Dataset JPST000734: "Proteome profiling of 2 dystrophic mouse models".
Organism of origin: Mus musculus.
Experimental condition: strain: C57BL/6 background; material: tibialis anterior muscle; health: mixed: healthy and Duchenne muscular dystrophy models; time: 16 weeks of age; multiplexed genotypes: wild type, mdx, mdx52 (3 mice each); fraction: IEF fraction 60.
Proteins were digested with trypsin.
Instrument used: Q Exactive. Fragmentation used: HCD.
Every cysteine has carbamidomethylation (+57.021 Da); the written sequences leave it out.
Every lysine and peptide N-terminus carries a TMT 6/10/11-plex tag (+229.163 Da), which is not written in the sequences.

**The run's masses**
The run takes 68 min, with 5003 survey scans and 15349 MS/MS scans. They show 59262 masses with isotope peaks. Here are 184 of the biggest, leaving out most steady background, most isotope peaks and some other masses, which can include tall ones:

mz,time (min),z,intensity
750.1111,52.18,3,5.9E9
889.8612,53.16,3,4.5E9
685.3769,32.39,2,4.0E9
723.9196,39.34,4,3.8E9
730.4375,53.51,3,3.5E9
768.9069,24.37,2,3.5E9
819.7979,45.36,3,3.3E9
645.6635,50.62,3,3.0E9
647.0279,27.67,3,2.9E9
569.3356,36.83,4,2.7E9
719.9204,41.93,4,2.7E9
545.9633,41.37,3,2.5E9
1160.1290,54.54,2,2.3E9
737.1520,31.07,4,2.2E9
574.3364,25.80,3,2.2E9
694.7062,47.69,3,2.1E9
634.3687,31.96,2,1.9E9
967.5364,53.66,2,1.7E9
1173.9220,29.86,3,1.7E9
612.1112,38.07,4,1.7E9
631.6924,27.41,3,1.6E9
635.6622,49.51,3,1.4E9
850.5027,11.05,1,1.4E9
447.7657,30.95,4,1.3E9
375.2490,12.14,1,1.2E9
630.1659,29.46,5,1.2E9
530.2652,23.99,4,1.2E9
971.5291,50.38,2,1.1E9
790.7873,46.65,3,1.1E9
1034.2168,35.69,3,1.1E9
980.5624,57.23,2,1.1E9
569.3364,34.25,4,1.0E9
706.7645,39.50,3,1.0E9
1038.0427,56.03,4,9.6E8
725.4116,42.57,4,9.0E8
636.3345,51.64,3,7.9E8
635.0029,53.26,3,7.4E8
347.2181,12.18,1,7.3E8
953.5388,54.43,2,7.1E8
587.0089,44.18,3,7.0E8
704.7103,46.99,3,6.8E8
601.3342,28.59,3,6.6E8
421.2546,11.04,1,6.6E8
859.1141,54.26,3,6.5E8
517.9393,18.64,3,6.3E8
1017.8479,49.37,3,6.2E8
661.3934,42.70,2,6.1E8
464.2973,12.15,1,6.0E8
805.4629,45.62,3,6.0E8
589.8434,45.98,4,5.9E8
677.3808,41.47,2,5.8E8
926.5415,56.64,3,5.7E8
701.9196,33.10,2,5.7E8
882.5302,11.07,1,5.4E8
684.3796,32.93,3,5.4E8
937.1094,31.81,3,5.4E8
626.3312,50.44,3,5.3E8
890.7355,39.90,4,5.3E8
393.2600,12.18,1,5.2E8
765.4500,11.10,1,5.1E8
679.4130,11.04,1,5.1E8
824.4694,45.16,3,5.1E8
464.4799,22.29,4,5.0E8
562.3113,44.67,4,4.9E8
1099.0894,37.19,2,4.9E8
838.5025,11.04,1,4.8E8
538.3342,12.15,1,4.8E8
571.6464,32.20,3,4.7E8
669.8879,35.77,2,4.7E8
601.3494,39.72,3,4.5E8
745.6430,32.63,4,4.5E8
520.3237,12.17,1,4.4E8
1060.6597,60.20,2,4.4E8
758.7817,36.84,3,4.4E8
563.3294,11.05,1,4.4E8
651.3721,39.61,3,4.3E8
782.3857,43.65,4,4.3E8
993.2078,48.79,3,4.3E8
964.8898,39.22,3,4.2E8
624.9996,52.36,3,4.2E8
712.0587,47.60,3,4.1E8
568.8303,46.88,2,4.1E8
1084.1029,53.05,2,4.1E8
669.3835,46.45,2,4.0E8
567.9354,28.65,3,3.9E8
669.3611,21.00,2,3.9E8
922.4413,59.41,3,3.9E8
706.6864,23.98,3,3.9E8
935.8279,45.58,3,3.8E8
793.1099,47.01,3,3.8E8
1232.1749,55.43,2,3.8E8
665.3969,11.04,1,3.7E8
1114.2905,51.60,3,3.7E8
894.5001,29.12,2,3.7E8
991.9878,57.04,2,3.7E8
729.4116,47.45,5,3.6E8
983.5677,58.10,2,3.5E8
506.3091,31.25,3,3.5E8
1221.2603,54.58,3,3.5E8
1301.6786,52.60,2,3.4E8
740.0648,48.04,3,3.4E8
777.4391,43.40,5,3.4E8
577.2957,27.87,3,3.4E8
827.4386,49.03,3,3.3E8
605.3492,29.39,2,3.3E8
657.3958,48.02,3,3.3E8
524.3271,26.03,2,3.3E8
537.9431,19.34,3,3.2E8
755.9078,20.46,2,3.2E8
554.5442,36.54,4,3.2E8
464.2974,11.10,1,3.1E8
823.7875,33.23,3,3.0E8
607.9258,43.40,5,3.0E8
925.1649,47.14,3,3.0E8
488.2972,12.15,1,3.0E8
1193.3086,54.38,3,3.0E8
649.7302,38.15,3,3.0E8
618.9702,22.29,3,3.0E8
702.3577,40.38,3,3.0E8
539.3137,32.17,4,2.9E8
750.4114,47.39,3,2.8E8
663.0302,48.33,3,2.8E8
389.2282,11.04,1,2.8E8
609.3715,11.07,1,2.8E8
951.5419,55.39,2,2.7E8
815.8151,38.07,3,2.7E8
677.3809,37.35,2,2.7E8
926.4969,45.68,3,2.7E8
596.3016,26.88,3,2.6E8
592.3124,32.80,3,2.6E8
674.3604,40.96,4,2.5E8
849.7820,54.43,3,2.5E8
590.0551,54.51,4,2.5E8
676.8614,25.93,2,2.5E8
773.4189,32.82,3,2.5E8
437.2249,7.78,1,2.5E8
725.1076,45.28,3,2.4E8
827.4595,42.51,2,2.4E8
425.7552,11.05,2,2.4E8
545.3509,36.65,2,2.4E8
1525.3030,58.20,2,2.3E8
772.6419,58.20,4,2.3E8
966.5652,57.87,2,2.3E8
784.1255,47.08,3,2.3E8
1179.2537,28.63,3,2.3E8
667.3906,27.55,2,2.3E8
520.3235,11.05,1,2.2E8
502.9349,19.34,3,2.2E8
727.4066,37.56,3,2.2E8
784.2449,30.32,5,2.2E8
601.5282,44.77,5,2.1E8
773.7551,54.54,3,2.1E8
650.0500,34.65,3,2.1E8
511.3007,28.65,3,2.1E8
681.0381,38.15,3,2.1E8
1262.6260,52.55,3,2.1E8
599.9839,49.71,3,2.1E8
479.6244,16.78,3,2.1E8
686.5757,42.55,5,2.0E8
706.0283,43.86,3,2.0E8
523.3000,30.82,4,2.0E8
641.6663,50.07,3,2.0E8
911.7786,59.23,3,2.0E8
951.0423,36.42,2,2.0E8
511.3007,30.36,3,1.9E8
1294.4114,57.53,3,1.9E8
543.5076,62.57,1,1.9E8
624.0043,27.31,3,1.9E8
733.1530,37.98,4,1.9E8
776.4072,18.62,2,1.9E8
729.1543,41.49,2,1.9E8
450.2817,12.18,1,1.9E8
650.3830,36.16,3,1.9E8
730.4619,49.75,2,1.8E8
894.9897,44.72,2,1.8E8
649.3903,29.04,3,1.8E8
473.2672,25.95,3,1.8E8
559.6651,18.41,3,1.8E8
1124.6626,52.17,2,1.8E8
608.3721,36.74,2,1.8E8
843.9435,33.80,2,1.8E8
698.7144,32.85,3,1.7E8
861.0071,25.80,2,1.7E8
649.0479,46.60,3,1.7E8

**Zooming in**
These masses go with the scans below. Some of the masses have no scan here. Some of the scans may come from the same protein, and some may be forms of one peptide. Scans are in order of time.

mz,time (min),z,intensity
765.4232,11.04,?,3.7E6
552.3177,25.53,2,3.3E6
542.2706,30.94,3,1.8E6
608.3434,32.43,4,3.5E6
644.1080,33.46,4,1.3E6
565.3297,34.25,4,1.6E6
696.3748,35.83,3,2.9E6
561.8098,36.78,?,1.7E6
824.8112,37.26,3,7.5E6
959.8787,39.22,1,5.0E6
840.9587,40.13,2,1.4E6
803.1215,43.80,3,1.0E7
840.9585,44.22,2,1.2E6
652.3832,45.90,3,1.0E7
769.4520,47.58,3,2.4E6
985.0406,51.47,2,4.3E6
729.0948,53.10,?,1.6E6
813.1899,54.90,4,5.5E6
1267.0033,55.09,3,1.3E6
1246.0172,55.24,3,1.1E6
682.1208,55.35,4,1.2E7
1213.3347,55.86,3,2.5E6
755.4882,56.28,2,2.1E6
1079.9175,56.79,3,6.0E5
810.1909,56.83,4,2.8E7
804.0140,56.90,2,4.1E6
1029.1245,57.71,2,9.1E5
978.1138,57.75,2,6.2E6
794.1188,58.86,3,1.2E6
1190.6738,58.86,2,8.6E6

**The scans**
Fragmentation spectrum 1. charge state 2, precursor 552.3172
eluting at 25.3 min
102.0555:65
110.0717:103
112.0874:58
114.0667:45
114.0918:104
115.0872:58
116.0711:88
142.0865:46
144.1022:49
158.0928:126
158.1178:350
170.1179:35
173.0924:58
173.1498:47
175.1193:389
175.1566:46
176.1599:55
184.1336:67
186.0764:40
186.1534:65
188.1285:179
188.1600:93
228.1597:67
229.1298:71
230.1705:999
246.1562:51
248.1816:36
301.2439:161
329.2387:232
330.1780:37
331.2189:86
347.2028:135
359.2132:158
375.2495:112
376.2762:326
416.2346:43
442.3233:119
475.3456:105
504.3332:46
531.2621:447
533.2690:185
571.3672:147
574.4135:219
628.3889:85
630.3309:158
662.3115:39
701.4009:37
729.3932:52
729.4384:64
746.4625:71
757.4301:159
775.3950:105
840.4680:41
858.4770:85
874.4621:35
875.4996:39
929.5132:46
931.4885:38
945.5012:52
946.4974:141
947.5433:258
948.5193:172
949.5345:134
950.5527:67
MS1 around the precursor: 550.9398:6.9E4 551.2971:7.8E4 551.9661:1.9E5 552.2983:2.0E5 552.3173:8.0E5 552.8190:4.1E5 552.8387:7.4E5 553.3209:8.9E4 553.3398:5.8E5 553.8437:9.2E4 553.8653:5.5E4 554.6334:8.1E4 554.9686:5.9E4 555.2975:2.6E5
Explained peaks: 230.1705 [intact tag], 175.1193 [y1], 329.2387 [b1], 533.2690 [y5], 301.2439 [a1], 757.4301 [b5], 571.3672 [b3], 347.2028 [y3], 158.0928 [y1-NH3], 442.3233 [b2], 775.3950 [y7], 628.3889 [b4], 858.4770 [b6], 229.1298 [y2-NH3], 102.0555 [immonium E], 729.4384 [a5], 112.0874 [immonium R-NH3], 246.1562 [y2], 929.5132 [b7], 840.4680 [b6-H2O], 662.3115 [y6], 330.1780 [y3-NH3]
Call: VLEGETAR
Reliability: high
Alternatives: none
From: Titin (Ttn, A2ASS6)

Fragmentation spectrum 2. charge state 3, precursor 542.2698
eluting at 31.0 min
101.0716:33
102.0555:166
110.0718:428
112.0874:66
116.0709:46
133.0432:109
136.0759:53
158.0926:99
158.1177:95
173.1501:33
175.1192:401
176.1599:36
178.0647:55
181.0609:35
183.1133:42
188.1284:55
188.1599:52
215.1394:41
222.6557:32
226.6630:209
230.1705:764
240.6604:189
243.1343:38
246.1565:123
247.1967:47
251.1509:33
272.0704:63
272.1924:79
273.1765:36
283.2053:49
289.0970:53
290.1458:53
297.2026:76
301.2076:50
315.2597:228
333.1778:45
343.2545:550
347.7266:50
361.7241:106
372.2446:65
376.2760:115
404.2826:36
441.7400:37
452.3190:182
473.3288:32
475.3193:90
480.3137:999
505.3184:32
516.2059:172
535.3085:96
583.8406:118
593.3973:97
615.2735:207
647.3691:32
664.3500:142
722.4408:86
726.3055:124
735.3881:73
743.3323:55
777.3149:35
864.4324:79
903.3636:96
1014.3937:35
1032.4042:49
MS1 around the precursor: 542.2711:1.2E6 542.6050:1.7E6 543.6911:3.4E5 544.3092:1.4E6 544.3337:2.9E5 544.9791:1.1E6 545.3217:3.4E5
Explained peaks: 480.3137 [b2], 230.1705 [intact tag], 343.2545 [b1], 110.0718 [immonium H], 175.1192 [y1], 315.2597 [a1], 615.2735 [y5], 240.6604 [b2++], 452.3190 [a2], 516.2059 [y4], 102.0555 [immonium E], 726.3055 [y6-NH3], 133.0432 [immonium C(cam)], 361.7241 [b4++], 158.0926 [y1-NH3], 593.3973 [b3], 903.3636 [y7], 722.4408 [b4], 297.2026 [b3++], 112.0874 [immonium R-NH3], 743.3323 [y6], 289.0970 [int CQ], 290.1458 [y2], 1032.4042 [y8], 215.1394 [int LE-CO], 243.1343 [int LE], 441.7400 [b5++], 1014.3937 [y8-H2O], 101.0716 [immonium Q], 251.1509 [int HL]
Call: IHLECQVD(-18.01)EDR
Reliability: medium
Alternatives: IHLECQVDE(-18.01)DR, very low
The doubt is over which residue is modified.
From: Titin (Ttn, A2ASS6)

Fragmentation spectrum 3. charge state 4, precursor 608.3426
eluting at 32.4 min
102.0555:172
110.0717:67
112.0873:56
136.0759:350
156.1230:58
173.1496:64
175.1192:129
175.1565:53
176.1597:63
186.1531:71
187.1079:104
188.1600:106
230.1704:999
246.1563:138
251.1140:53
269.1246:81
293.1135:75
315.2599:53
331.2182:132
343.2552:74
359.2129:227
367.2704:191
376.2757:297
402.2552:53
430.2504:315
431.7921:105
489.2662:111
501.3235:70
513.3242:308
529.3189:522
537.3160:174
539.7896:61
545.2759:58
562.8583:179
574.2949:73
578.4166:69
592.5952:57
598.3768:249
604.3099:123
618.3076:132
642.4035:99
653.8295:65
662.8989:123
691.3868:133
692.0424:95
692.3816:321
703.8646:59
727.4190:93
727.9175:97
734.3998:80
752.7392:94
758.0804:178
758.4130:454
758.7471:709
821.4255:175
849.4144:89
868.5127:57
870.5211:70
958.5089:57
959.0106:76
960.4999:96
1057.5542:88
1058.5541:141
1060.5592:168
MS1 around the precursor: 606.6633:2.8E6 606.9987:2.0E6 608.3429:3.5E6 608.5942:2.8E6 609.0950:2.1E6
Explained peaks: 230.1704 [intact tag], 529.3189 [b3], 136.0759 [immonium Y], 692.3816 [b4], 430.2504 [b2], 513.3242 [y4++], 376.2757 [y1], 598.3768 [y6++], 359.2129 [b1], 367.2704 [y2++], 562.8583 [y5++], 821.4255 [b5], 537.3160 [y9+++], 102.0555 [immonium E], 691.3868 [y13+++], 331.2182 [a1], 618.3076 [b8++], 662.8989 [y7++], 489.2662 [b6++], 431.7921 [y3++], 727.9175 [y8++ 13C], 960.4999 [b6-NH3], 727.4190 [y8++], 849.4144 [b12++], 293.1135 [int YE], 501.3235 [a3], 653.8295 [b9++], 545.2759 [b7-NH3++], 112.0873 [immonium R-NH3], 402.2552 [a2]
Call: EAVYEREEAVYEKK
Reliability: high
Alternatives: none
From: Titin (Ttn, A2ASS6)

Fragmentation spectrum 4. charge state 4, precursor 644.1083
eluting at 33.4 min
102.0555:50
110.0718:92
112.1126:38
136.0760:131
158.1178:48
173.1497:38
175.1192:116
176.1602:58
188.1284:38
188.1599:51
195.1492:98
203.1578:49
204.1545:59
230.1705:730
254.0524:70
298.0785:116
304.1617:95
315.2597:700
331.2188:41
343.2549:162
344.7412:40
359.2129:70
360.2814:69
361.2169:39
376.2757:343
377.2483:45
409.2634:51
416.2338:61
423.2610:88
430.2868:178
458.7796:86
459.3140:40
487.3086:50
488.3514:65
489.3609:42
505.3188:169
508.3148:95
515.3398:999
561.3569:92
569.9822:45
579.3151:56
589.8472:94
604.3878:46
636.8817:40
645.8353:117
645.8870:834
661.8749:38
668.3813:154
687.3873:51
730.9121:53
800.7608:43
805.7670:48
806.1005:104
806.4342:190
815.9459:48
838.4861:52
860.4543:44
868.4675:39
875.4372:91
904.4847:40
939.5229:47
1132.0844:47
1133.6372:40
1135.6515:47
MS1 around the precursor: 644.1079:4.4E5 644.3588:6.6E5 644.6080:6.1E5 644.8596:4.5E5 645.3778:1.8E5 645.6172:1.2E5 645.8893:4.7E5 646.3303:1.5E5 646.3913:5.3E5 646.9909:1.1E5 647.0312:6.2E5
Explained peaks: 230.1705 [intact tag], 376.2757 [y1], 505.3188 [y2], 668.3813 [y3], 136.0760 [immonium Y], 508.3148 [b5++], 589.8472 [b6++], 423.2610 [b3++], 458.7796 [b4++], 359.2129 [b1], 579.3151 [b10+++], 730.9121 [b8-NH3++], 838.4861 [y5], 102.0555 [immonium E], 487.3086 [y2-H2O], 331.2188 [a1], 868.4675 [b10++]
Call: EKEAVYE(+14.02)REEAVYEK
Reliability: very low
Alternatives: EKEAVYERE(+14.02)EAVYEK, very low; EKEAVYEREE(+14.02)AVYEK, very low
The doubt is over which residue is modified.
From: Titin (Ttn, A2ASS6)

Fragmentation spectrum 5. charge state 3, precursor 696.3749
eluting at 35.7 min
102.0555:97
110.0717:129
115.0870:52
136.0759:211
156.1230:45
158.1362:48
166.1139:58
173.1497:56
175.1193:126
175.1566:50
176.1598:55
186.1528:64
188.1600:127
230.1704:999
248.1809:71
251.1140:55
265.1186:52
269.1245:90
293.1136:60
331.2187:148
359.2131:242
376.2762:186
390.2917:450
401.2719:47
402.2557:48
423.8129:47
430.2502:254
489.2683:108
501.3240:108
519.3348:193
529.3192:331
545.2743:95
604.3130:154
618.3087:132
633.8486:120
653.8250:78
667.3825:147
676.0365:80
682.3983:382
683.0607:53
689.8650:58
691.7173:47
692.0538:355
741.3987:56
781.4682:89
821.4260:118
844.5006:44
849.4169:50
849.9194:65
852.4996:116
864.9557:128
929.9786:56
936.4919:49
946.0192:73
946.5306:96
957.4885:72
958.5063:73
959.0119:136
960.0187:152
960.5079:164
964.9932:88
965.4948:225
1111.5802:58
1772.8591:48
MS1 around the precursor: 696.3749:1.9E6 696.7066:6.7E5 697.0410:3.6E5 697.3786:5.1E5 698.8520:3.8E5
Against scan 3, this peptide measures about 343.24 Da lighter. The peaks in common include that scan's b1, b2, b3, b5, b6++, b8++, b9++ and y1.
Explained peaks: 230.1704 [intact tag], 682.3983 [y3], 529.3192 [b3], 430.2502 [b2], 359.2131 [b1], 136.0759 [immonium Y], 519.3348 [y2], 376.2762 [y1], 960.5079 [b6-NH3], 331.2187 [a1], 618.3087 [b8++], 864.9557 [y12++], 633.8486 [y8++], 821.4260 [b5], 852.4996 [y5], 489.2683 [b6++], 501.3240 [a3], 102.0555 [immonium E], 545.2743 [b7-NH3++], 781.4682 [y4], 653.8250 [b9++], 293.1136 [int YE], 265.1186 [int YE-CO], 402.2557 [a2]
Call: EAVYEREEAVYE(+14.02)K
Reliability: fairly high
Alternatives: none
From: Titin (Ttn, A2ASS6)

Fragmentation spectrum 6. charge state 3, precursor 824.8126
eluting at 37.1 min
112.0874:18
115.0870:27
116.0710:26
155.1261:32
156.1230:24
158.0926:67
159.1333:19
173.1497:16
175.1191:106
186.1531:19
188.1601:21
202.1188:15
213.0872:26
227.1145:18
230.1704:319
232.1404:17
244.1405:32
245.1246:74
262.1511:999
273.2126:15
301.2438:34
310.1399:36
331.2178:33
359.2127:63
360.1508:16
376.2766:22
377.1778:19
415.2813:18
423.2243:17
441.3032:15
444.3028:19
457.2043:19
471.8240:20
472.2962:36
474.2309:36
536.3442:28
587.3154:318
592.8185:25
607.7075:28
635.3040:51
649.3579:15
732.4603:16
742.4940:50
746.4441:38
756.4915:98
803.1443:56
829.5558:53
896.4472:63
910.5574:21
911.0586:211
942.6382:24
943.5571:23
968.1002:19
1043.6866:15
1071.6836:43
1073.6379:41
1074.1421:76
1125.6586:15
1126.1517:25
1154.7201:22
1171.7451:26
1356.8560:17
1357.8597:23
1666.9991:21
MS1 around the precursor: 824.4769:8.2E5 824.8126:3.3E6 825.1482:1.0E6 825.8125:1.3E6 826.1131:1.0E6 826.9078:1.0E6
Explained peaks: 262.1511 [y2], 230.1704 [intact tag], 587.3154 [y5], 175.1191 [y1], 245.1246 [y2-NH3], 158.0926 [y1-NH3], 896.4472 [y8], 359.2127 [b1], 803.1443 [p-CH4SO+++], 829.5558 [b3], 635.3040 [int PPDIPD], 1071.6836 [b5], 310.1399 [int PPD], 472.2962 [b2], 474.2309 [y4], 331.2178 [a1], 244.1405 [y2-H2O], 536.3442 [b5++], 213.0872 [int PD], 942.6382 [b4], 1154.7201 [b6-CH4SO], 471.8240 [b4++], 457.2043 [y4-NH3], 444.3028 [a2], 377.1778 [y3], 112.0874 [immonium R-NH3], 415.2813 [b3++], 423.2243 [int PPDI], 360.1508 [y3-NH3], 1043.6866 [a5]
Call: EIKLEM(+15.99)KPPDIPDSR picked at isotope +1
Reliability: high
Alternatives: none
From: Titin (Ttn, A2ASS6)

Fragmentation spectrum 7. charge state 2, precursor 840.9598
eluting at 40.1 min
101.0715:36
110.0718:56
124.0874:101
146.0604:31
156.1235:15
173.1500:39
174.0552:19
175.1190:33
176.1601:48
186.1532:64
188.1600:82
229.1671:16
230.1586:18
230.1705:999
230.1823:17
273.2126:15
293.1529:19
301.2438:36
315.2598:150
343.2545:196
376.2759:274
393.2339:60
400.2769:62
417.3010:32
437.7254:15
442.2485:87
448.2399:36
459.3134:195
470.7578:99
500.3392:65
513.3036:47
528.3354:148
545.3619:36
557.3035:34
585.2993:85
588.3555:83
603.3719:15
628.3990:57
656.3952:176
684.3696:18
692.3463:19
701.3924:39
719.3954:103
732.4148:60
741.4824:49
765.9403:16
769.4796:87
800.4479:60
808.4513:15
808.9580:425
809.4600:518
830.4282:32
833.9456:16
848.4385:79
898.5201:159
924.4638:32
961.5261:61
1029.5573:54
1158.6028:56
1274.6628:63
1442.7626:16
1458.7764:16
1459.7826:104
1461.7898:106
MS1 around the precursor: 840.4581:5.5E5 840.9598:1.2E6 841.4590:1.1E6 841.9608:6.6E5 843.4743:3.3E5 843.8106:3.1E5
Explained peaks: 230.1705 [intact tag], 809.4600 [p-CH4SO++ 13C], 808.9580 [p-CH4SO++], 376.2759 [y1], 343.2545 [b1], 459.3134 [y2-CH4SO], 656.3952 [b4], 898.5201 [b6], 315.2598 [a1], 528.3354 [b3], 719.3954 [y4-CH4SO], 769.4796 [b5], 588.3555 [y3-CH4SO], 848.4385 [y5-CH4SO], 500.3392 [a3], 1274.6628 [y9-CH4SO], 400.2769 [b2], 961.5261 [y6-CH4SO], 628.3990 [a4], 1158.6028 [b8], 1029.5573 [b7], 741.4824 [a5], 101.0715 [immonium Q]
Call: IGQQIEMEM(+15.99)K
Reliability: high
Alternatives: none
From: Titin (Ttn, A2ASS6)

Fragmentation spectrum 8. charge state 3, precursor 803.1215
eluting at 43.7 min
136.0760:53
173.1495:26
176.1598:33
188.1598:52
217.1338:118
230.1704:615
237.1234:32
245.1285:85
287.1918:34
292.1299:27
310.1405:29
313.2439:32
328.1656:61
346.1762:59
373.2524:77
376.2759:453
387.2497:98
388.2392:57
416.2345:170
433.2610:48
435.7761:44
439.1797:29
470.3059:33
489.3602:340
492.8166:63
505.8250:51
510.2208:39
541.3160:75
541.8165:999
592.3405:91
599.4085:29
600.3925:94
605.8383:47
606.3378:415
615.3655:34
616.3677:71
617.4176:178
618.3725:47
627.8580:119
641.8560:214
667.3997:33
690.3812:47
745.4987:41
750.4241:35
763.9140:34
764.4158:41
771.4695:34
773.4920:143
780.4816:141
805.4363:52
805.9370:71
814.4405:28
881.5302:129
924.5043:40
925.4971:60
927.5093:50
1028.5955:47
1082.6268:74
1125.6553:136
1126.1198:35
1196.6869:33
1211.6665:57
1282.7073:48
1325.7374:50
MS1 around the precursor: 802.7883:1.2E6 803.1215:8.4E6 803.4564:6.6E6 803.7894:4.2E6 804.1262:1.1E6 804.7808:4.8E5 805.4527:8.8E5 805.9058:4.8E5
Explained peaks: 541.8165 [b6++], 230.1704 [intact tag], 376.2759 [y1], 606.3378 [b7++], 489.3602 [y2], 641.8560 [b8++], 617.4176 [y3], 416.2345 [b2], 773.4920 [b3], 780.4816 [y4], 1125.6553 [y7], 881.5302 [y5], 217.1338 [int PF-CO], 387.2497 [b3++], 600.3925 [y3-NH3], 245.1285 [int PF], 1082.6268 [b6], 805.9370 [b11-H2O++ 13C], 328.1656 [int PFT-H2O], 346.1762 [int PFT], 388.2392 [a2], 1211.6665 [b7], 136.0760 [immonium Y], 805.4363 [b11-H2O++], 1325.7374 [y9], 1282.7073 [b8], 1028.5955 [y6], 690.3812 [b9++], 435.7761 [b4++], 764.4158 [b10++ 13C], 745.4987 [a3], 510.2208 [int PPDEA], 763.9140 [b10++], 287.1918 [b1], 667.3997 [int KPPD], 1196.6869 [y8], 310.1405 [int PPD], 439.1797 [int PPDE], 599.4085 [y3-H2O], 814.4405 [b11++], 292.1299 [int YQ]
Call: GEKPPDEAPFTYQLK
Reliability: high
Alternatives: none
From: Titin (Ttn, A2ASS6)

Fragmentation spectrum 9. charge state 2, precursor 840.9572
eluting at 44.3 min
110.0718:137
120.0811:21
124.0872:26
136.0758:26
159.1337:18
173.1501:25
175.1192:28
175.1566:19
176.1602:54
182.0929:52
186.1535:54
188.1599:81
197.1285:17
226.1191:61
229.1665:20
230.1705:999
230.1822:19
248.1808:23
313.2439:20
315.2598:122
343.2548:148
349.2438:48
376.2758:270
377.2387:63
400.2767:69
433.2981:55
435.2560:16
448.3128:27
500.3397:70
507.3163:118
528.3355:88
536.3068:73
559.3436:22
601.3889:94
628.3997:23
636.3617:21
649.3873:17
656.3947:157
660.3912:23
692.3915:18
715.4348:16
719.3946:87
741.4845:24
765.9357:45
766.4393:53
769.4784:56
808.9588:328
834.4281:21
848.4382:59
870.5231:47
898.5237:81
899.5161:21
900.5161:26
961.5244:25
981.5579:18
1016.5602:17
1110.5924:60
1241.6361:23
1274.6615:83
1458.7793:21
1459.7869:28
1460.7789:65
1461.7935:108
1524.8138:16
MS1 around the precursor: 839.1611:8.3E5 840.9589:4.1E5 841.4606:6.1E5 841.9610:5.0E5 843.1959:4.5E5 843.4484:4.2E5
Same precursor as scan 7, but 4 min later. A modification may sit on another residue here, which would move the fragments between the two sites. Recurring here: scan 7's b1, b2, b3, b4, b5, b6 and y1.
Explained peaks: 230.1705 [intact tag], 808.9588 [p-CH4SO++], 376.2758 [y1], 656.3947 [b4], 343.2548 [b1], 315.2598 [a1], 507.3163 [y2], 528.3355 [b3], 719.3946 [y4-CH4SO], 1274.6615 [y9-CH4SO], 898.5237 [b6], 500.3397 [a3], 400.2767 [b2], 848.4382 [y5-CH4SO], 769.4784 [b5], 870.5231 [a6], 961.5244 [y6-CH4SO], 741.4845 [a5], 628.3997 [a4], 1241.6361 [b9-CH4SO], 636.3617 [y3], 981.5579 [b7-CH4SO]
Call: IGQQIEM(+15.99)EMK
Reliability: high
Alternatives: none
From: Titin (Ttn, A2ASS6)

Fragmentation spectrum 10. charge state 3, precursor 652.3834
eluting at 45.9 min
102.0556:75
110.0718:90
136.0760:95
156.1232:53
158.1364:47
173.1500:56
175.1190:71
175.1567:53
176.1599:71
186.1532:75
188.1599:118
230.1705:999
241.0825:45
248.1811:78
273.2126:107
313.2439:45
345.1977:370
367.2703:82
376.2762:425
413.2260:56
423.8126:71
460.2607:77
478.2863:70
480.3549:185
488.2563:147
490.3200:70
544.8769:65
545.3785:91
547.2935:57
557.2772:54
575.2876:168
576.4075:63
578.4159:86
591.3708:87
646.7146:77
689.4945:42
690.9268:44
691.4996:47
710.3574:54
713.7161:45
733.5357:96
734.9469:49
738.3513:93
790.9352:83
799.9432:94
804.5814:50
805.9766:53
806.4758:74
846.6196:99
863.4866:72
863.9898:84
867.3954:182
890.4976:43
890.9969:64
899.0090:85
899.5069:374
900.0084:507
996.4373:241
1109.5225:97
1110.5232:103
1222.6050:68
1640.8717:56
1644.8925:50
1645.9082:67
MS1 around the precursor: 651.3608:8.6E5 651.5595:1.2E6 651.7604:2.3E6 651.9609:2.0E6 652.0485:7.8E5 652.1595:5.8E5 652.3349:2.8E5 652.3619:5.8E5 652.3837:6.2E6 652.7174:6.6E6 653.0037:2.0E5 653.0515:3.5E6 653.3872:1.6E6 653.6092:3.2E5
Explained peaks: 230.1705 [intact tag], 376.2762 [y1], 345.1977 [b1], 996.4373 [b6], 480.3549 [y4++], 867.3954 [b5], 575.2876 [b3], 488.2563 [b2], 1110.5232 [b7 13C], 846.6196 [y3], 1109.5225 [b7], 733.5357 [y2], 136.0760 [immonium Y], 738.3513 [b4], 367.2703 [y2++], 460.2607 [a2], 102.0556 [immonium E], 806.4758 [y9++ 13C], 423.8126 [y3++], 1222.6050 [b8], 544.8769 [y5++], 547.2935 [a3], 557.2772 [b3-H2O], 710.3574 [a4], 805.9766 [y9++], 690.9268 [y7++]
Call: DE(+14.02)SYEELLKK
Reliability: fairly high
Alternatives: none
From: Titin (Ttn, A2ASS6)

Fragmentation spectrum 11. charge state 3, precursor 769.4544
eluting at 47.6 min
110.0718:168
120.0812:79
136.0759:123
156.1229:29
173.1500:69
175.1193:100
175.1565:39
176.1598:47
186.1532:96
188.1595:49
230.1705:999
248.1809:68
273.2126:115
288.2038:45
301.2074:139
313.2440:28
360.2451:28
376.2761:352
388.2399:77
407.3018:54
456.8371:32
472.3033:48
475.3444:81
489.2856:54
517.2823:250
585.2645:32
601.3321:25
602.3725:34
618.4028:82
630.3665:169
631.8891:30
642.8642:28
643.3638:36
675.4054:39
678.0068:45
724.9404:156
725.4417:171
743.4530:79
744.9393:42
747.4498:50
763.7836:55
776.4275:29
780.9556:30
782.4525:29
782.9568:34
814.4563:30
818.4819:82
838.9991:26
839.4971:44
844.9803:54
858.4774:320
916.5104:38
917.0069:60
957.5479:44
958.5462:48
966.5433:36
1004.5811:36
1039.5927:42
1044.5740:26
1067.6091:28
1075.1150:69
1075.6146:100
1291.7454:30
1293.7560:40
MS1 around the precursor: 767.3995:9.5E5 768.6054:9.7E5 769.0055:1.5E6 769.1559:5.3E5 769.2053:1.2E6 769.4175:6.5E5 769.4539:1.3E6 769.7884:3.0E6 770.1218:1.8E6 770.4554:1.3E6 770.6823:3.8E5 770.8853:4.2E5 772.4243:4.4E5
Explained peaks: 230.1705 [intact tag], 376.2761 [y1], 858.4774 [b6], 517.2823 [b3], 725.4417 [b5-H2O], 630.3665 [b4], 724.9404 [y9++], 301.2074 [b1], 273.2126 [a1], 818.4819 [y5], 618.4028 [y3], 475.3444 [y2], 743.4530 [b5], 388.2399 [b2], 917.0069 [b13++ 13C], 763.7836 [p-NH3+++], 844.9803 [b12++], 489.2856 [a3], 747.4498 [y4], 958.5462 [b7 13C], 957.5479 [b7], 839.4971 [y11++ 13C], 744.9393 [b10++], 675.4054 [y8++], 916.5104 [b13++], 782.9568 [y10++ 13C], 602.3725 [a4], 631.8891 [y7++], 782.4525 [y10++], 360.2451 [a2], 1044.5740 [b8], 838.9991 [y11++]
Call: ASEIIDVSSKAEE(+14.02)VK
Reliability: fairly high
Alternatives: none
From: Titin (Ttn, A2ASS6)

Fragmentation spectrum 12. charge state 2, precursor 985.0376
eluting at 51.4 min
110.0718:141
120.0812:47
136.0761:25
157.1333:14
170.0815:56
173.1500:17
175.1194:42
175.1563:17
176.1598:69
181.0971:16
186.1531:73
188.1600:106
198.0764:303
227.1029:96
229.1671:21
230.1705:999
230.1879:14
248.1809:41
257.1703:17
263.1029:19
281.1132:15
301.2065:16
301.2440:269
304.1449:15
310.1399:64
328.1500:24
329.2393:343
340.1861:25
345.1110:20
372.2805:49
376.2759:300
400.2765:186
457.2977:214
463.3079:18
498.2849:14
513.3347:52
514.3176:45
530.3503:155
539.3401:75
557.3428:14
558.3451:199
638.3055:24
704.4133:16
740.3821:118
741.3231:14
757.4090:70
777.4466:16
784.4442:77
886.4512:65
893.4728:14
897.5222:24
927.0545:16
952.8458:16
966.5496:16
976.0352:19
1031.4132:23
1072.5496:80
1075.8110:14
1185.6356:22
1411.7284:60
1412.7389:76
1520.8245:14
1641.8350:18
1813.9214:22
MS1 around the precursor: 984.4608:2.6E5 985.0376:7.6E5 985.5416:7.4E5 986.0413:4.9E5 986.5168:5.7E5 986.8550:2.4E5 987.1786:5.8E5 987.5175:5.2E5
Explained peaks: 230.1705 [intact tag], 329.2393 [b1], 376.2759 [y1], 301.2440 [a1], 457.2977 [b3], 558.3451 [b4], 400.2765 [b2], 530.3503 [a4], 740.3821 [y3-NH3], 227.1029 [int PE], 1072.5496 [y6], 784.4442 [b6], 1412.7389 [b11-H2O], 539.3401 [y2], 757.4090 [y3], 886.4512 [y4], 310.1399 [int TPE-H2O], 1411.7284 [y9], 372.2805 [a2], 136.0761 [immonium Y], 340.1861 [int PEL], 897.5222 [b7], 328.1500 [int TPE], 1185.6356 [y7], 976.0352 [p-H2O++], 966.5496 [b8-H2O]
Call: VAGTPELSVEW(+31.99)YK
Reliability: fairly high
Alternatives: none
From: Titin (Ttn, A2ASS6)

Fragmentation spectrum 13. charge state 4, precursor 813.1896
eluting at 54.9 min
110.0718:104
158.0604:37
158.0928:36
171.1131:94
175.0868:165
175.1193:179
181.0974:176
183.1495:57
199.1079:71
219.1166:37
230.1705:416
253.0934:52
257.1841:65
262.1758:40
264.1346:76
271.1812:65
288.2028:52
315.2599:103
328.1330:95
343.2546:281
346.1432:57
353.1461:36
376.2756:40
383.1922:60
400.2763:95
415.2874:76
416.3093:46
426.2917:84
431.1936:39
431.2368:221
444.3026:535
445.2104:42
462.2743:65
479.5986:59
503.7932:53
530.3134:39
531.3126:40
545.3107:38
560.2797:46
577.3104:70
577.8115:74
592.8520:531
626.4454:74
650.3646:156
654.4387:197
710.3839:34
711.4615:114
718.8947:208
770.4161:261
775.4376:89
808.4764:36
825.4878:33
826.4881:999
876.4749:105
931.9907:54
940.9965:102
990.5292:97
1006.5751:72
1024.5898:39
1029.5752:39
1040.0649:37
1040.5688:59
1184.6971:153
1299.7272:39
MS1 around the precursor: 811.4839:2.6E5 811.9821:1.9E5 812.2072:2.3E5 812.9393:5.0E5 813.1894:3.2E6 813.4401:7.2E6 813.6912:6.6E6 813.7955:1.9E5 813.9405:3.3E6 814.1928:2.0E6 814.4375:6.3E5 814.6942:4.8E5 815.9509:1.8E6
Explained peaks: 826.4881 [b6], 444.3026 [b2], 592.8520 [y9++], 230.1705 [intact tag], 343.2546 [b1], 770.4161 [y7], 431.2368 [y4], 718.8947 [y11++], 654.4387 [b4], 175.1193 [y1], 181.0974 [int TP-H2O], 650.3646 [y10++], 1184.6971 [y9], 711.4615 [b5], 876.4749 [y13++], 110.0718 [immonium H], 315.2599 [a1], 940.9965 [y14++], 990.5292 [y15++], 328.1330 [int PTM(+15.99)-H2O], 171.1131 [int IG], 775.4376 [y12++], 426.2917 [b2-H2O], 415.2874 [int GK], 626.4454 [a4], 1006.5751 [b8-H2O], 199.1079 [int TP], 383.1922 [int PIGD], 479.5986 [y11+++], 1040.5688 [y16++ 13C], 346.1432 [int PTM(+15.99)], 931.9907 [y14-H2O++], 253.0934 [int HD], 560.2797 [y5], 416.3093 [a2], 445.2104 [int EW(+15.99)L], 431.1936 [int VEW(+15.99)], 1024.5898 [b8], 530.3134 [int DGK], 1299.7272 [y10], 1040.0649 [y16++], 808.4764 [b6-H2O], 158.0928 [y1-NH3], 710.3839 [y11-NH3++]
Call: LTPIGDPTM(+15.99)VVEW(+15.99)LHDGKPLEAANR
Reliability: fairly high
Alternatives: none
From: Titin (Ttn, A2ASS6)

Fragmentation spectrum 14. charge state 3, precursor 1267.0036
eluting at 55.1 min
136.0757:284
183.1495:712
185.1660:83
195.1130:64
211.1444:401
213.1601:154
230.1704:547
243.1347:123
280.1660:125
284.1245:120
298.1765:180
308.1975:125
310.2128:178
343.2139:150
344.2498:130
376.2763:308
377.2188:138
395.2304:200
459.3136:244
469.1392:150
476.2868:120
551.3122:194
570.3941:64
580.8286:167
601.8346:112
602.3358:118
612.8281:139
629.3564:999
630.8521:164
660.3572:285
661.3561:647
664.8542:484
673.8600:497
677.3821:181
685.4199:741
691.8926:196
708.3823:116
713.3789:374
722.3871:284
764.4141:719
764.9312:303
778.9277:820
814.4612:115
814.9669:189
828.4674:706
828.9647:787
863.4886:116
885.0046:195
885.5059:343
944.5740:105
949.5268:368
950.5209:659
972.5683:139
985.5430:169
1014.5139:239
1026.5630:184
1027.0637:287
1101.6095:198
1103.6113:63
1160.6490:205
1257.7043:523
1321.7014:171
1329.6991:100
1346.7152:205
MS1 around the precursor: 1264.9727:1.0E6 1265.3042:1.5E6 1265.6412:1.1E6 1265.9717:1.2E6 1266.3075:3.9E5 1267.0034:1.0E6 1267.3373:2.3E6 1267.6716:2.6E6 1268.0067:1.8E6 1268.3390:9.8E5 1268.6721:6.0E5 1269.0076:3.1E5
Explained peaks: 629.3564 [y9-CH4SO++], 778.9277 [b13++], 828.9647 [b14++ 13C], 685.4199 [b4], 764.4141 [y4-CH4SO], 183.1495 [int PI-CO], 828.4674 [b14++], 950.5209 [y6-CH4SO], 661.3561 [y9++], 230.1704 [intact tag], 1257.7043 [y9-CH4SO], 673.8600 [b11++], 664.8542 [b11-H2O++], 211.1444 [int PI], 713.3789 [b12-H2O++], 949.5268 [b16++], 885.5059 [b15++ 13C], 376.2763 [y1], 1027.0637 [b18-NH3++], 722.3871 [b12++], 136.0757 [immonium Y], 459.3136 [y2-CH4SO], 1014.5139 [y6], 1160.6490 [y8-CH4SO], 1346.7152 [b11], 395.2304 [int PPIS], 1101.6095 [b8], 885.0046 [b15++], 551.3122 [b8++], 1026.5630 [b18-H2O++], 677.3821 [y3-CH4SO], 298.1765 [int SPI], 310.2128 [int PIV], 1321.7014 [y9], 580.8286 [y8-CH4SO++], 213.1601 [int IV], 343.2139 [b4++], 612.8281 [y8++], 972.5683 [b7], 280.1660 [int SPI-H2O], 308.1975 [int PPI], 243.1347 [int LE], 602.3358 [b9++ 13C], 863.4886 [y5-CH4SO], 601.8346 [b9++], 944.5740 [a7], 185.1660 [int IV-CO], 195.1130 [int PP], 570.3941 [b3]
Call: RLADTSVETGSPIVLEATYSGTPPISVSW(+31.99)M(+15.99)K
Reliability: fairly high
Alternatives: none
From: Titin (Ttn, A2ASS6)

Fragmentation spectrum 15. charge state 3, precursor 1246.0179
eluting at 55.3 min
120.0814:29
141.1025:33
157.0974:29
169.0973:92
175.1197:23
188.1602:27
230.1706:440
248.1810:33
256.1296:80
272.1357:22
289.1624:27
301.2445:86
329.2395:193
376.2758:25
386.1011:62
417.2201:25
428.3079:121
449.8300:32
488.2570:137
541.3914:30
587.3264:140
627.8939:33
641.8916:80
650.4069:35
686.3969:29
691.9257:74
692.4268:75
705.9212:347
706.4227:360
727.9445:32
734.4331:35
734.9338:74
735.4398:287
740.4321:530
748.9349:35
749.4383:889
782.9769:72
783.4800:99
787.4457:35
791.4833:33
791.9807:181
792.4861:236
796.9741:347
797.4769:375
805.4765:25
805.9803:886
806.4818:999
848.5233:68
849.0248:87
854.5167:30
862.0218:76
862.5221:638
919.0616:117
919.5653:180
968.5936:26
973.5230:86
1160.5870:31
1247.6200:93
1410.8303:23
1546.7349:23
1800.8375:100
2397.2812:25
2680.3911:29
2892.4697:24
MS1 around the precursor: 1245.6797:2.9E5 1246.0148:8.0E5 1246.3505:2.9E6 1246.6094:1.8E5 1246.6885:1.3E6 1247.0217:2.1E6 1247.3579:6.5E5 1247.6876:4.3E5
Explained peaks: 806.4818 [b11++ 13C], 749.4383 [b10++], 805.9803 [b11++], 862.5221 [b12++], 740.4321 [b10-H2O++], 230.1706 [intact tag], 797.4769 [b11-H2O++ 13C], 706.4227 [b9++ 13C], 705.9212 [b9++], 796.9741 [b11-H2O++], 329.2395 [b1], 919.5653 [b13++ 13C], 587.3264 [y5], 488.2570 [y4], 428.3079 [b2], 919.0616 [b13++], 1800.8375 [y17], 169.0973 [int PA], 301.2445 [a1], 973.5230 [y8], 256.1296 [int PAS], 641.8916 [b8++], 787.4457 [y7], 141.1025 [int PA-CO], 449.8300 [b4++], 541.3914 [b3], 686.3969 [y6], 289.1624 [y2], 968.5936 [b14++], 417.2201 [y3], 175.1197 [y1], 1410.8303 [b9], 272.1357 [y2-NH3]
Call: VVIKED(-18.01)GTQSLIIVPASPSDSGEWTVVAQNR
Reliability: medium
Alternatives: VVIKEDGT(-18.01)QSLIIVPASPSDSGEWTVVAQNR, very low; VVIKE(-18.01)DGTQSLIIVPASPSDSGEWTVVAQNR, very low
The doubt is over which residue is modified.
From: Titin (Ttn, A2ASS6)

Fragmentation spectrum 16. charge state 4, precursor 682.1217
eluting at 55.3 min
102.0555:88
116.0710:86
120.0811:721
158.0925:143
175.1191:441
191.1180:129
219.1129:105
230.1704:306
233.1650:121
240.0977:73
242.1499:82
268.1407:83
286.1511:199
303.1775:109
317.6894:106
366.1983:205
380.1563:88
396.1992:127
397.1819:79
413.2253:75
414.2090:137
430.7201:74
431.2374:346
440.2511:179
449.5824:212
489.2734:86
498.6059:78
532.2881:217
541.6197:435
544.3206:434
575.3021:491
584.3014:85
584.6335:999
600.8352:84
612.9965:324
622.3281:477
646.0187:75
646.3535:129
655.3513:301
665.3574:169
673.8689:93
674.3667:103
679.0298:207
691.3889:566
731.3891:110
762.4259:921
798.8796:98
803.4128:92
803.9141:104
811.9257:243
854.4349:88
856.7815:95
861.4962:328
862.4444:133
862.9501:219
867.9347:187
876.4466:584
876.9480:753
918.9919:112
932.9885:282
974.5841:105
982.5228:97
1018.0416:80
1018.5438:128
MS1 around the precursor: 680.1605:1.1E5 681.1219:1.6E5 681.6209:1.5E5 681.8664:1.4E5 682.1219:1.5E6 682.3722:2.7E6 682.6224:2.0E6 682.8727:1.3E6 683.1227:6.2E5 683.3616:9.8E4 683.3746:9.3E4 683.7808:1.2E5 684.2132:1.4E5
Explained peaks: 584.6335 [b10+++], 762.4259 [y6], 876.9480 [b10++ 13C], 120.0811 [immonium F], 876.4466 [b10++], 691.3889 [y5], 622.3281 [b11+++], 175.1191 [y1], 541.6197 [b9+++], 544.3206 [y4], 431.2374 [y3], 861.4962 [y7], 230.1704 [intact tag], 655.3513 [b12+++], 932.9885 [b11++], 811.9257 [b9++], 449.5824 [b7+++], 679.0298 [b13+++], 366.1983 [b4++], 286.1511 [y2-NH3], 867.9347 [b10-NH3++], 665.3574 [b7-NH3++], 158.0925 [y1-NH3], 414.2090 [y3-NH3], 191.1180 [int AF-CO], 1018.5438 [b13++ 13C], 731.3891 [b4], 303.1775 [y2], 974.5841 [y8], 219.1129 [int AF], 803.9141 [b9-NH3++ 13C], 674.3667 [y5-NH3], 982.5228 [b12++], 673.8689 [b7++], 803.4128 [b9-NH3++], 102.0555 [immonium E], 600.8352 [b6-NH3++], 242.1499 [int IQ], 1018.0416 [b13++], 498.6059 [b8+++], 413.2253 [y3-H2O], 430.7201 [b5++]
Call: SE(+14.02)RDEKEFEELVAFIQQR
Reliability: low
Alternatives: SERD(+14.02)EKEFEELVAFIQQR, very low; SER(+14.02)DEKEFEELVAFIQQR, very low
The doubt is over which residue is modified.
From: Titin (Ttn, A2ASS6)

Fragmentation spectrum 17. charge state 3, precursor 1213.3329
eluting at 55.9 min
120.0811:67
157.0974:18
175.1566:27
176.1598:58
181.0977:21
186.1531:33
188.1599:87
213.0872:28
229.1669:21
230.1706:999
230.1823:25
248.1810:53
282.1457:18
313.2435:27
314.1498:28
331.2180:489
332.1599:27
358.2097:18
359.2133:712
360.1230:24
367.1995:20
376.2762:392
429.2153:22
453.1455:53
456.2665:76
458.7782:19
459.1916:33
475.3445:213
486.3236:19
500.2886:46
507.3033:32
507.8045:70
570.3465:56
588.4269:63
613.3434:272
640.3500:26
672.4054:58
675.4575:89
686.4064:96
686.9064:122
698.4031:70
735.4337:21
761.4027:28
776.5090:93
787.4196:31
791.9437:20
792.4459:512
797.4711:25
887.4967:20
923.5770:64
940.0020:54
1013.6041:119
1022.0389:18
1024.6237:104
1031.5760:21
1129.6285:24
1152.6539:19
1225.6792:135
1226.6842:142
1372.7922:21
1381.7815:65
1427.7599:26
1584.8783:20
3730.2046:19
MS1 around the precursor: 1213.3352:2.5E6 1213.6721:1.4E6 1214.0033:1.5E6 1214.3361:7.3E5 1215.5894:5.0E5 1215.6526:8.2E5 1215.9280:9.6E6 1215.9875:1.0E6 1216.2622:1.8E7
Explained peaks: 230.1706 [intact tag], 359.2133 [b1], 792.4459 [b10++], 331.2180 [a1], 376.2762 [y1], 475.3445 [y2], 686.9064 [b8++ 13C], 1024.6237 [y7], 686.4064 [b8++], 776.5090 [y5], 675.4575 [y4], 456.2665 [b2], 698.4031 [int QKPD], 120.0811 [immonium F], 1381.7815 [y11], 923.5770 [y6], 588.4269 [y3], 570.3465 [int KPD], 459.1916 [int PM(+15.99)DV], 787.4196 [b5], 314.1498 [int PSF-H2O], 213.0872 [int PD], 332.1599 [int PSF], 640.3500 [b4], 360.1230 [int DPM(+15.99)], 429.2153 [int PPSF], 486.3236 [int QK], 282.1457 [int PPS]
Call: EPPSFVQKPDPM(+15.99)DVLTGSNVTFTSIVK picked at isotope +1
Reliability: low
Alternatives: EPPSFVQ(+0.98)KPDPM(+15.99)DVLTGSNVTFTSIVK, very low
The 1 Da shift has two readings: isotope or deamidation.
From: Titin (Ttn, A2ASS6)

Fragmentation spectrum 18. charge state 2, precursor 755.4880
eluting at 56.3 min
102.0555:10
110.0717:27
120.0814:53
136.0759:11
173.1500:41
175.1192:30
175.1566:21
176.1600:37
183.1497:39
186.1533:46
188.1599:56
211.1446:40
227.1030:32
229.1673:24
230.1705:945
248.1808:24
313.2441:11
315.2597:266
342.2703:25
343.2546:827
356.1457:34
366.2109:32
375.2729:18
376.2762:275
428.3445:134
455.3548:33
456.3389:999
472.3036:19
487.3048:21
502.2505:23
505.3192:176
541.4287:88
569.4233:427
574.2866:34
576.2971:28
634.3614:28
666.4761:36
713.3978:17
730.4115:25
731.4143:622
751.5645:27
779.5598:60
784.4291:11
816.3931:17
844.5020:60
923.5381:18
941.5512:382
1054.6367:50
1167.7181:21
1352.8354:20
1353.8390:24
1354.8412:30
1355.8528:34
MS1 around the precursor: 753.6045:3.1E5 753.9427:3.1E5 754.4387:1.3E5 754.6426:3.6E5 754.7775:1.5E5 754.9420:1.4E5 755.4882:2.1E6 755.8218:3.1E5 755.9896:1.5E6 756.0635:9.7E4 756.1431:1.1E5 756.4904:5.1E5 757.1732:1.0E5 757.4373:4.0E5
Explained peaks: 456.3389 [b2], 230.1705 [intact tag], 343.2546 [b1], 731.4143 [y4], 569.4233 [b3], 941.5512 [y6], 376.2762 [y1], 315.2597 [a1], 505.3192 [y2], 428.3445 [a2], 541.4287 [a3], 779.5598 [b5], 844.5020 [y5], 1054.6367 [y7], 211.1446 [int LP], 183.1497 [int LP-CO], 666.4761 [b4], 356.1457 [int PEE], 227.1030 [int PE], 366.2109 [y4++], 634.3614 [y3], 751.5645 [a5], 487.3048 [y2-H2O], 1167.7181 [y8], 923.5381 [y6-H2O], 713.3978 [y4-H2O], 102.0555 [immonium E]
Call: LLLPLPEEK
Reliability: high
Alternatives: none
From: Titin (Ttn, A2ASS6)

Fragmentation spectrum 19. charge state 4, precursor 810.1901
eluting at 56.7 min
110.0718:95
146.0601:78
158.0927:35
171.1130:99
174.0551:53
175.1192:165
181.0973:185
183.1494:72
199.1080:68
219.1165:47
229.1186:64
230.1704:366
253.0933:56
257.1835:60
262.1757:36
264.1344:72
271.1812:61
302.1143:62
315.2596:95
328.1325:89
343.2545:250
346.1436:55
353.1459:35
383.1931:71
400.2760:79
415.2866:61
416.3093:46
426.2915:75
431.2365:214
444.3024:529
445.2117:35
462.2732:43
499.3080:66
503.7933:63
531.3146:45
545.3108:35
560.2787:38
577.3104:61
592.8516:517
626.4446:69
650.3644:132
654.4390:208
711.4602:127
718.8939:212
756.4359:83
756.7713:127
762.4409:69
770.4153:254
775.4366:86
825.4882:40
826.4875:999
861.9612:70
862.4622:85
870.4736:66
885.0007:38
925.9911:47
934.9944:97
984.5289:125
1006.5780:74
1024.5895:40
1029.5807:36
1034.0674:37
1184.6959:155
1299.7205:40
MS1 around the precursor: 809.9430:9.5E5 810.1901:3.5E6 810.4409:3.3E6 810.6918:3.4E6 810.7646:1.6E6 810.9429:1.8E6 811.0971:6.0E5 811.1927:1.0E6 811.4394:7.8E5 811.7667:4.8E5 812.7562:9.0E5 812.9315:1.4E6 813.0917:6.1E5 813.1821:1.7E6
Relative to scan 13, this peptide measures about 12.00 Da lighter. Recurring here: scan 13's y5, y7, y9, y9++, y10, y10++, y11++ and y12++. Moved by the same mass, divided by the ion's charge: that scan's y13++ to 870.4736, y14++ to 934.9944, y15++ to 984.5289, y16++ to 1034.0674.
Explained peaks: 826.4875 [b6], 444.3024 [b2], 592.8516 [y9++], 230.1704 [intact tag], 770.4153 [y7], 343.2545 [b1], 431.2365 [y4], 718.8939 [y11++], 654.4390 [b4], 181.0973 [int TP-H2O], 175.1192 [y1], 1184.6959 [y9], 650.3644 [y10++], 711.4602 [b5], 984.5289 [y15++], 171.1130 [int IG], 934.9944 [y14++], 315.2596 [a1], 110.0718 [immonium H], 328.1325 [int PTM(+15.99)-H2O], 775.4366 [y12++], 862.4622 [y13-NH3++ 13C], 426.2915 [b2-H2O], 1006.5780 [b8-H2O], 383.1931 [int PIGD], 861.9612 [y13-NH3++], 626.4446 [a4], 199.1080 [int TP], 870.4736 [y13++], 229.1186 [int VE], 415.2866 [int GK], 253.0933 [int HD], 346.1436 [int PTM(+15.99)], 925.9911 [y14-H2O++], 416.3093 [a2], 1024.5895 [b8], 1299.7205 [y10], 560.2787 [y5], 1034.0674 [y16++], 445.2117 [int PTM(+15.99)V], 158.0927 [y1-NH3]
Call: LTPIGDPTM(+15.99)VVEW(+3.99)LHDGKPLEAANR
Reliability: fairly high
Alternatives: none
From: Titin (Ttn, A2ASS6)

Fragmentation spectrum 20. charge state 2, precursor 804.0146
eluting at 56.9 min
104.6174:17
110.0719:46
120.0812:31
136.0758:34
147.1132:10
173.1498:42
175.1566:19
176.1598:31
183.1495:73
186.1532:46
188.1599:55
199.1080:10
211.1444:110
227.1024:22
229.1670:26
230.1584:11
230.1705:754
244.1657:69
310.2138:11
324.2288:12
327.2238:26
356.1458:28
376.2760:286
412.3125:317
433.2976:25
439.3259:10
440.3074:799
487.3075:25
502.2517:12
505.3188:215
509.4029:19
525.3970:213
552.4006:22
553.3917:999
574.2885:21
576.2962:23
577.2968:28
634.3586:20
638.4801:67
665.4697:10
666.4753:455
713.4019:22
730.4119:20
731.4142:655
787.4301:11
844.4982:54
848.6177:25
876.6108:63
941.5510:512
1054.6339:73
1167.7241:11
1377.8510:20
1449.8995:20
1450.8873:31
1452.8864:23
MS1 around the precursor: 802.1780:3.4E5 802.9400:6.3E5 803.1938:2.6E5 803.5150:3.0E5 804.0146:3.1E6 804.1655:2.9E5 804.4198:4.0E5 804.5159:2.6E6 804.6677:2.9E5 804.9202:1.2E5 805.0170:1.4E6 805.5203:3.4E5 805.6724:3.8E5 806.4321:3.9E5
Relative to scan 18, the neutral mass is about 97.05 Da heavier. Shared peaks include that scan's y1, y2, y3, y4, y5, y6, y7 and y8. Shifted by that mass: scan 18's b1 to 440.3074 (b2 here), b2 to 553.3917 (b3 here), b3 to 666.4753 (b4 here), b5 to 876.6108 (b6 here).
Explained peaks: 553.3917 [b3], 440.3074 [b2], 230.1705 [intact tag], 731.4142 [y4], 941.5510 [y6], 666.4753 [b4], 412.3125 [a2], 376.2760 [y1], 505.3188 [y2], 525.3970 [a3], 211.1444 [int LP], 1054.6339 [y7], 183.1495 [int LP-CO], 638.4801 [a4], 876.6108 [b6], 844.4982 [y5], 356.1458 [int PEE], 327.2238 [b1], 848.6177 [a6], 487.3075 [y2-H2O], 227.1024 [int PE], 713.4019 [y4-H2O], 634.3586 [y3], 324.2288 [int LLP], 1167.7241 [y8], 199.1080 [int PE-CO]
Call: PLLLPLPEEK
Reliability: high
Alternatives: none
From: Titin (Ttn, A2ASS6)

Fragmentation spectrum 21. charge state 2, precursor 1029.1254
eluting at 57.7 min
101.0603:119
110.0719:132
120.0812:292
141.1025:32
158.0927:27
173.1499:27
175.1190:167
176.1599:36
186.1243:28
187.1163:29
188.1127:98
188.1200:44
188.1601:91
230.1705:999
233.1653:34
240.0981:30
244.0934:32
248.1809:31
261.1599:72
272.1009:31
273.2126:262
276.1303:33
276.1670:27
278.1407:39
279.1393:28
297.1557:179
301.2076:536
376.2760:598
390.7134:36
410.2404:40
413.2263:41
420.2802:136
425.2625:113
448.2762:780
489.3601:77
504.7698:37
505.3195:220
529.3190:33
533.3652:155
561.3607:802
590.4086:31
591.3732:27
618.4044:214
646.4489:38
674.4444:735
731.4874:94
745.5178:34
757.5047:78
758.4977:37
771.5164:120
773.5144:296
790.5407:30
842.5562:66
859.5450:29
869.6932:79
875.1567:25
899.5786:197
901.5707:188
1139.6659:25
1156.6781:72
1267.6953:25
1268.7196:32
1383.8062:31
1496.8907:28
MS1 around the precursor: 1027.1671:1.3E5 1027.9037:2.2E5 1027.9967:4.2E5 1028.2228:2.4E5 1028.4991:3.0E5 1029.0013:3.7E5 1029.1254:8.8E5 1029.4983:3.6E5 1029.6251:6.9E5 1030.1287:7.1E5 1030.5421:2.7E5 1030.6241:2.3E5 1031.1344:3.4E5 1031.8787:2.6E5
Explained peaks: 230.1705 [intact tag], 561.3607 [b3], 448.2762 [b2], 674.4444 [b4], 376.2760 [y1], 301.2076 [b1], 773.5144 [b5], 120.0812 [immonium F], 273.2126 [a1], 505.3195 [y2], 618.4044 [y3], 901.5707 [b6], 297.1557 [int PAQ], 533.3652 [a3], 420.2802 [a2], 731.4874 [y4], 261.1599 [int FL], 1156.6781 [y8], 410.2404 [int PAQI], 646.4489 [a4], 745.5178 [a5], 233.1653 [int FL-CO], 1383.8062 [y10], 859.5450 [y5], 1496.8907 [y11]
Call: AFLLVQEPAQIIEK
Reliability: high
Alternatives: none
From: Titin (Ttn, A2ASS6)

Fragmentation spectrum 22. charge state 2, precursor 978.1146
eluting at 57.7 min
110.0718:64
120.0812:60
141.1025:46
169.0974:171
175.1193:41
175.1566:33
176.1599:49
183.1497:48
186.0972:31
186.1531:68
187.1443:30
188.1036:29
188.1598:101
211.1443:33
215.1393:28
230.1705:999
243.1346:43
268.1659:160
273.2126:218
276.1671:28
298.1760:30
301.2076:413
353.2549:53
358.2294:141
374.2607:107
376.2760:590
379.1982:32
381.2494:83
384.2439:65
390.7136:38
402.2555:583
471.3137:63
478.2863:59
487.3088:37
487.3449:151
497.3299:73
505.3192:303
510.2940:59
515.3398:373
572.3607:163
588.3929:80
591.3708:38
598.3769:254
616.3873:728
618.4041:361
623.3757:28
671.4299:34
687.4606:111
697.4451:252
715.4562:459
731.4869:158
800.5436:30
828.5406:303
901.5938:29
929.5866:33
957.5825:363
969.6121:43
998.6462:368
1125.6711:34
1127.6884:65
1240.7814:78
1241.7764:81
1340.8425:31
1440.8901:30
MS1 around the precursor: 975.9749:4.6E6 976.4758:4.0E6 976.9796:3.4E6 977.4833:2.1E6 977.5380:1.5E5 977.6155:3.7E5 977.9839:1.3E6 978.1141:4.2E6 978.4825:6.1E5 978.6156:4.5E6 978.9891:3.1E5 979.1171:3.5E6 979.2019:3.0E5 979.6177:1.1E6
Explained peaks: 230.1705 [intact tag], 616.3873 [b4], 376.2760 [y1], 402.2555 [b2], 715.4562 [b5], 301.2076 [b1], 515.3398 [b3], 998.6462 [y7], 957.5825 [b7], 618.4041 [y3], 505.3192 [y2], 828.5406 [b6], 598.3769 [b4-H2O], 697.4451 [b5-H2O], 273.2126 [a1], 169.0974 [int PA], 268.1659 [int PAV], 731.4869 [y4], 487.3449 [a3], 687.4606 [a5], 374.2607 [a2], 381.2494 [int PAVI], 1241.7764 [y9 13C], 588.3929 [a4], 1240.7814 [y9], 497.3299 [b3-H2O], 384.2439 [b2-H2O], 1127.6884 [y8], 141.1025 [int PA-CO], 243.1346 [int LE], 487.3088 [y2-H2O], 1125.6711 [b9], 929.5866 [a7], 800.5436 [a6], 187.1443 [int TL-CO], 1440.8901 [y11], 901.5938 [y6], 215.1393 [int TL], 623.3757 [int PAVIIE]
Call: ATLTVLEPAVIIEK
Reliability: high
Alternatives: none
From: Titin (Ttn, A2ASS6)

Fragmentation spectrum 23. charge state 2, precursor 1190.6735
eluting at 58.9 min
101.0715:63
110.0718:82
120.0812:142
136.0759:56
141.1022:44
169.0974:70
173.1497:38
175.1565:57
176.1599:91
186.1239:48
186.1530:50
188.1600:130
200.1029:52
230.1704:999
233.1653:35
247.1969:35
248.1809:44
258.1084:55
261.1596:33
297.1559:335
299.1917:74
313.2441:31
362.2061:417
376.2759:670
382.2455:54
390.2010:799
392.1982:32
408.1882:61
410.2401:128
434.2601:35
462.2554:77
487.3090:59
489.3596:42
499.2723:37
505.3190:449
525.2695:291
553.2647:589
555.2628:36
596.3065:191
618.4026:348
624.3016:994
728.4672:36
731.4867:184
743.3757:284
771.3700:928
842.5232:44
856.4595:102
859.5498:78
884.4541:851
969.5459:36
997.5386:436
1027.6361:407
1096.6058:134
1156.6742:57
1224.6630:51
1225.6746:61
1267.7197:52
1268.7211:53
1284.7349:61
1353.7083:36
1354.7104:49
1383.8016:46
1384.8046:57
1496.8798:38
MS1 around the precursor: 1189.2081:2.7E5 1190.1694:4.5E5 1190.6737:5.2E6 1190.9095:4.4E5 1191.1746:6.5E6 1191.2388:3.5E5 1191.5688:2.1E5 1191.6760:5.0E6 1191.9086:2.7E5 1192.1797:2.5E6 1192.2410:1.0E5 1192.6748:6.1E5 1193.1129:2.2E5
Relative to scan 21, the neutral mass is about 323.10 Da heavier. Recurring here: that scan's y1, y2, y3, y4, y5, y8, y10 and y11. Moved by the same mass: scan 21's b1 to 624.3016 (b3 here), b2 to 771.3700 (b4 here), b3 to 884.4541 (b5 here), b4 to 997.5386 (b6 here), b5 to 1096.6058 (b7 here).
Explained peaks: 230.1704 [intact tag], 624.3016 [b3], 771.3700 [b4], 884.4541 [b5], 390.2010 [b1], 376.2759 [y1], 553.2647 [b2], 505.3190 [y2], 997.5386 [b6], 362.2061 [a1], 1027.6361 [y7], 618.4026 [y3], 297.1559 [int PAQ], 525.2695 [a2], 743.3757 [a4], 596.3065 [a3], 731.4867 [y4], 120.0812 [immonium F], 1096.6058 [b7], 410.2401 [int PAQI], 856.4595 [a5], 859.5498 [y5], 169.0974 [int PA], 101.0715 [immonium Q], 1284.7349 [y9], 1225.6746 [b8 13C], 487.3090 [y2-H2O], 1156.6742 [y8], 1384.8046 [y10 13C], 136.0759 [immonium Y], 258.1084 [int QE], 1268.7211 [y9-NH3 13C], 1267.7197 [y9-NH3], 200.1029 [int AQ], 1224.6630 [b8], 1354.7104 [b9 13C], 1383.8016 [y10], 842.5232 [y5-NH3], 141.1022 [int PA-CO], 1496.8798 [y11], 1353.7083 [b9], 969.5459 [a6], 233.1653 [int FL-CO], 261.1596 [int FL]
Call: CYAFLLVQEPAQIIEK
Reliability: high
Alternatives: none
From: Titin (Ttn, A2ASS6)

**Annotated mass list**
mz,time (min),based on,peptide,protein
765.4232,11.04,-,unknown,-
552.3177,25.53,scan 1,VLEGETAR,Ttn
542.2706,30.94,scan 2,IHLECQVD(-18.01)EDR (site uncertain),Ttn
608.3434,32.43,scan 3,EAVYEREEAVYEKK,Ttn
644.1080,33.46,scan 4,EKEAVYE(+14.02)REEAVYEK (site uncertain),Ttn
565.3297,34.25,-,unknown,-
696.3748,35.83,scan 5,EAVYEREEAVYE(+14.02)K,Ttn
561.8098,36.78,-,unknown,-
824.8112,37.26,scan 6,EIKLEM(+15.99)KPPDIPDSR picked at isotope +1,Ttn
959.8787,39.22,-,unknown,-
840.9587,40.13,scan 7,IGQQIEMEM(+15.99)K,Ttn
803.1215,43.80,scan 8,GEKPPDEAPFTYQLK,Ttn
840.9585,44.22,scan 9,IGQQIEM(+15.99)EMK,Ttn
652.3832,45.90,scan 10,DE(+14.02)SYEELLKK,Ttn
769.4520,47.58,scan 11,ASEIIDVSSKAEE(+14.02)VK,Ttn
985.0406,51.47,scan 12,VAGTPELSVEW(+31.99)YK,Ttn
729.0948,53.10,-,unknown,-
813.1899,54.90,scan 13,LTPIGDPTM(+15.99)VVEW(+15.99)LHDGKPLEAANR,Ttn
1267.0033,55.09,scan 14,RLADTSVETGSPIVLEATYSGTPPISVSW(+31.99)M(+15.99)K,Ttn
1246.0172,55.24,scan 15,VVIKED(-18.01)GTQSLIIVPASPSDSGEWTVVAQNR (site uncertain),Ttn
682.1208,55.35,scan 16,SE(+14.02)RDEKEFEELVAFIQQR (site uncertain),Ttn
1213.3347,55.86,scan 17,EPPSFVQKPDPM(+15.99)DVLTGSNVTFTSIVK picked at isotope +1 (uncertain),Ttn
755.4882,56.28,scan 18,LLLPLPEEK,Ttn
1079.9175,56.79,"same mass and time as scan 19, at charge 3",LTPIGDPTM(+15.99)VVEW(+3.99)LHDGKPLEAANR,Ttn
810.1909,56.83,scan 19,LTPIGDPTM(+15.99)VVEW(+3.99)LHDGKPLEAANR,Ttn
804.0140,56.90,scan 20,PLLLPLPEEK,Ttn
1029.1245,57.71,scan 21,AFLLVQEPAQIIEK,Ttn
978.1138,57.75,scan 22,ATLTVLEPAVIIEK,Ttn
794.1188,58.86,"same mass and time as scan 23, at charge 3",CYAFLLVQEPAQIIEK,Ttn
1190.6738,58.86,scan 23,CYAFLLVQEPAQIIEK,Ttn

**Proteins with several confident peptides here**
- Scans 1, 2, 3, 4, 5, 6, 7, 8, 9, 10, 11, 12, 13, 14, 15, 16, 17, 18, 19, 20, 21, 22 and 23: 21 peptides of Titin (Ttn, A2ASS6). These scans cover residues 1511-1541, 1732-1756, 1858-1865, 2030-2039, 3450-3459, 4549-4559, 6019-6034, 6584-6597, 6615-6627, 7820-7850, 8661-8687, 9520-9537, 9815-9829, 9854-9863, 9912-9926, 9939-9954 and 12886-12900 of its 35213 residues.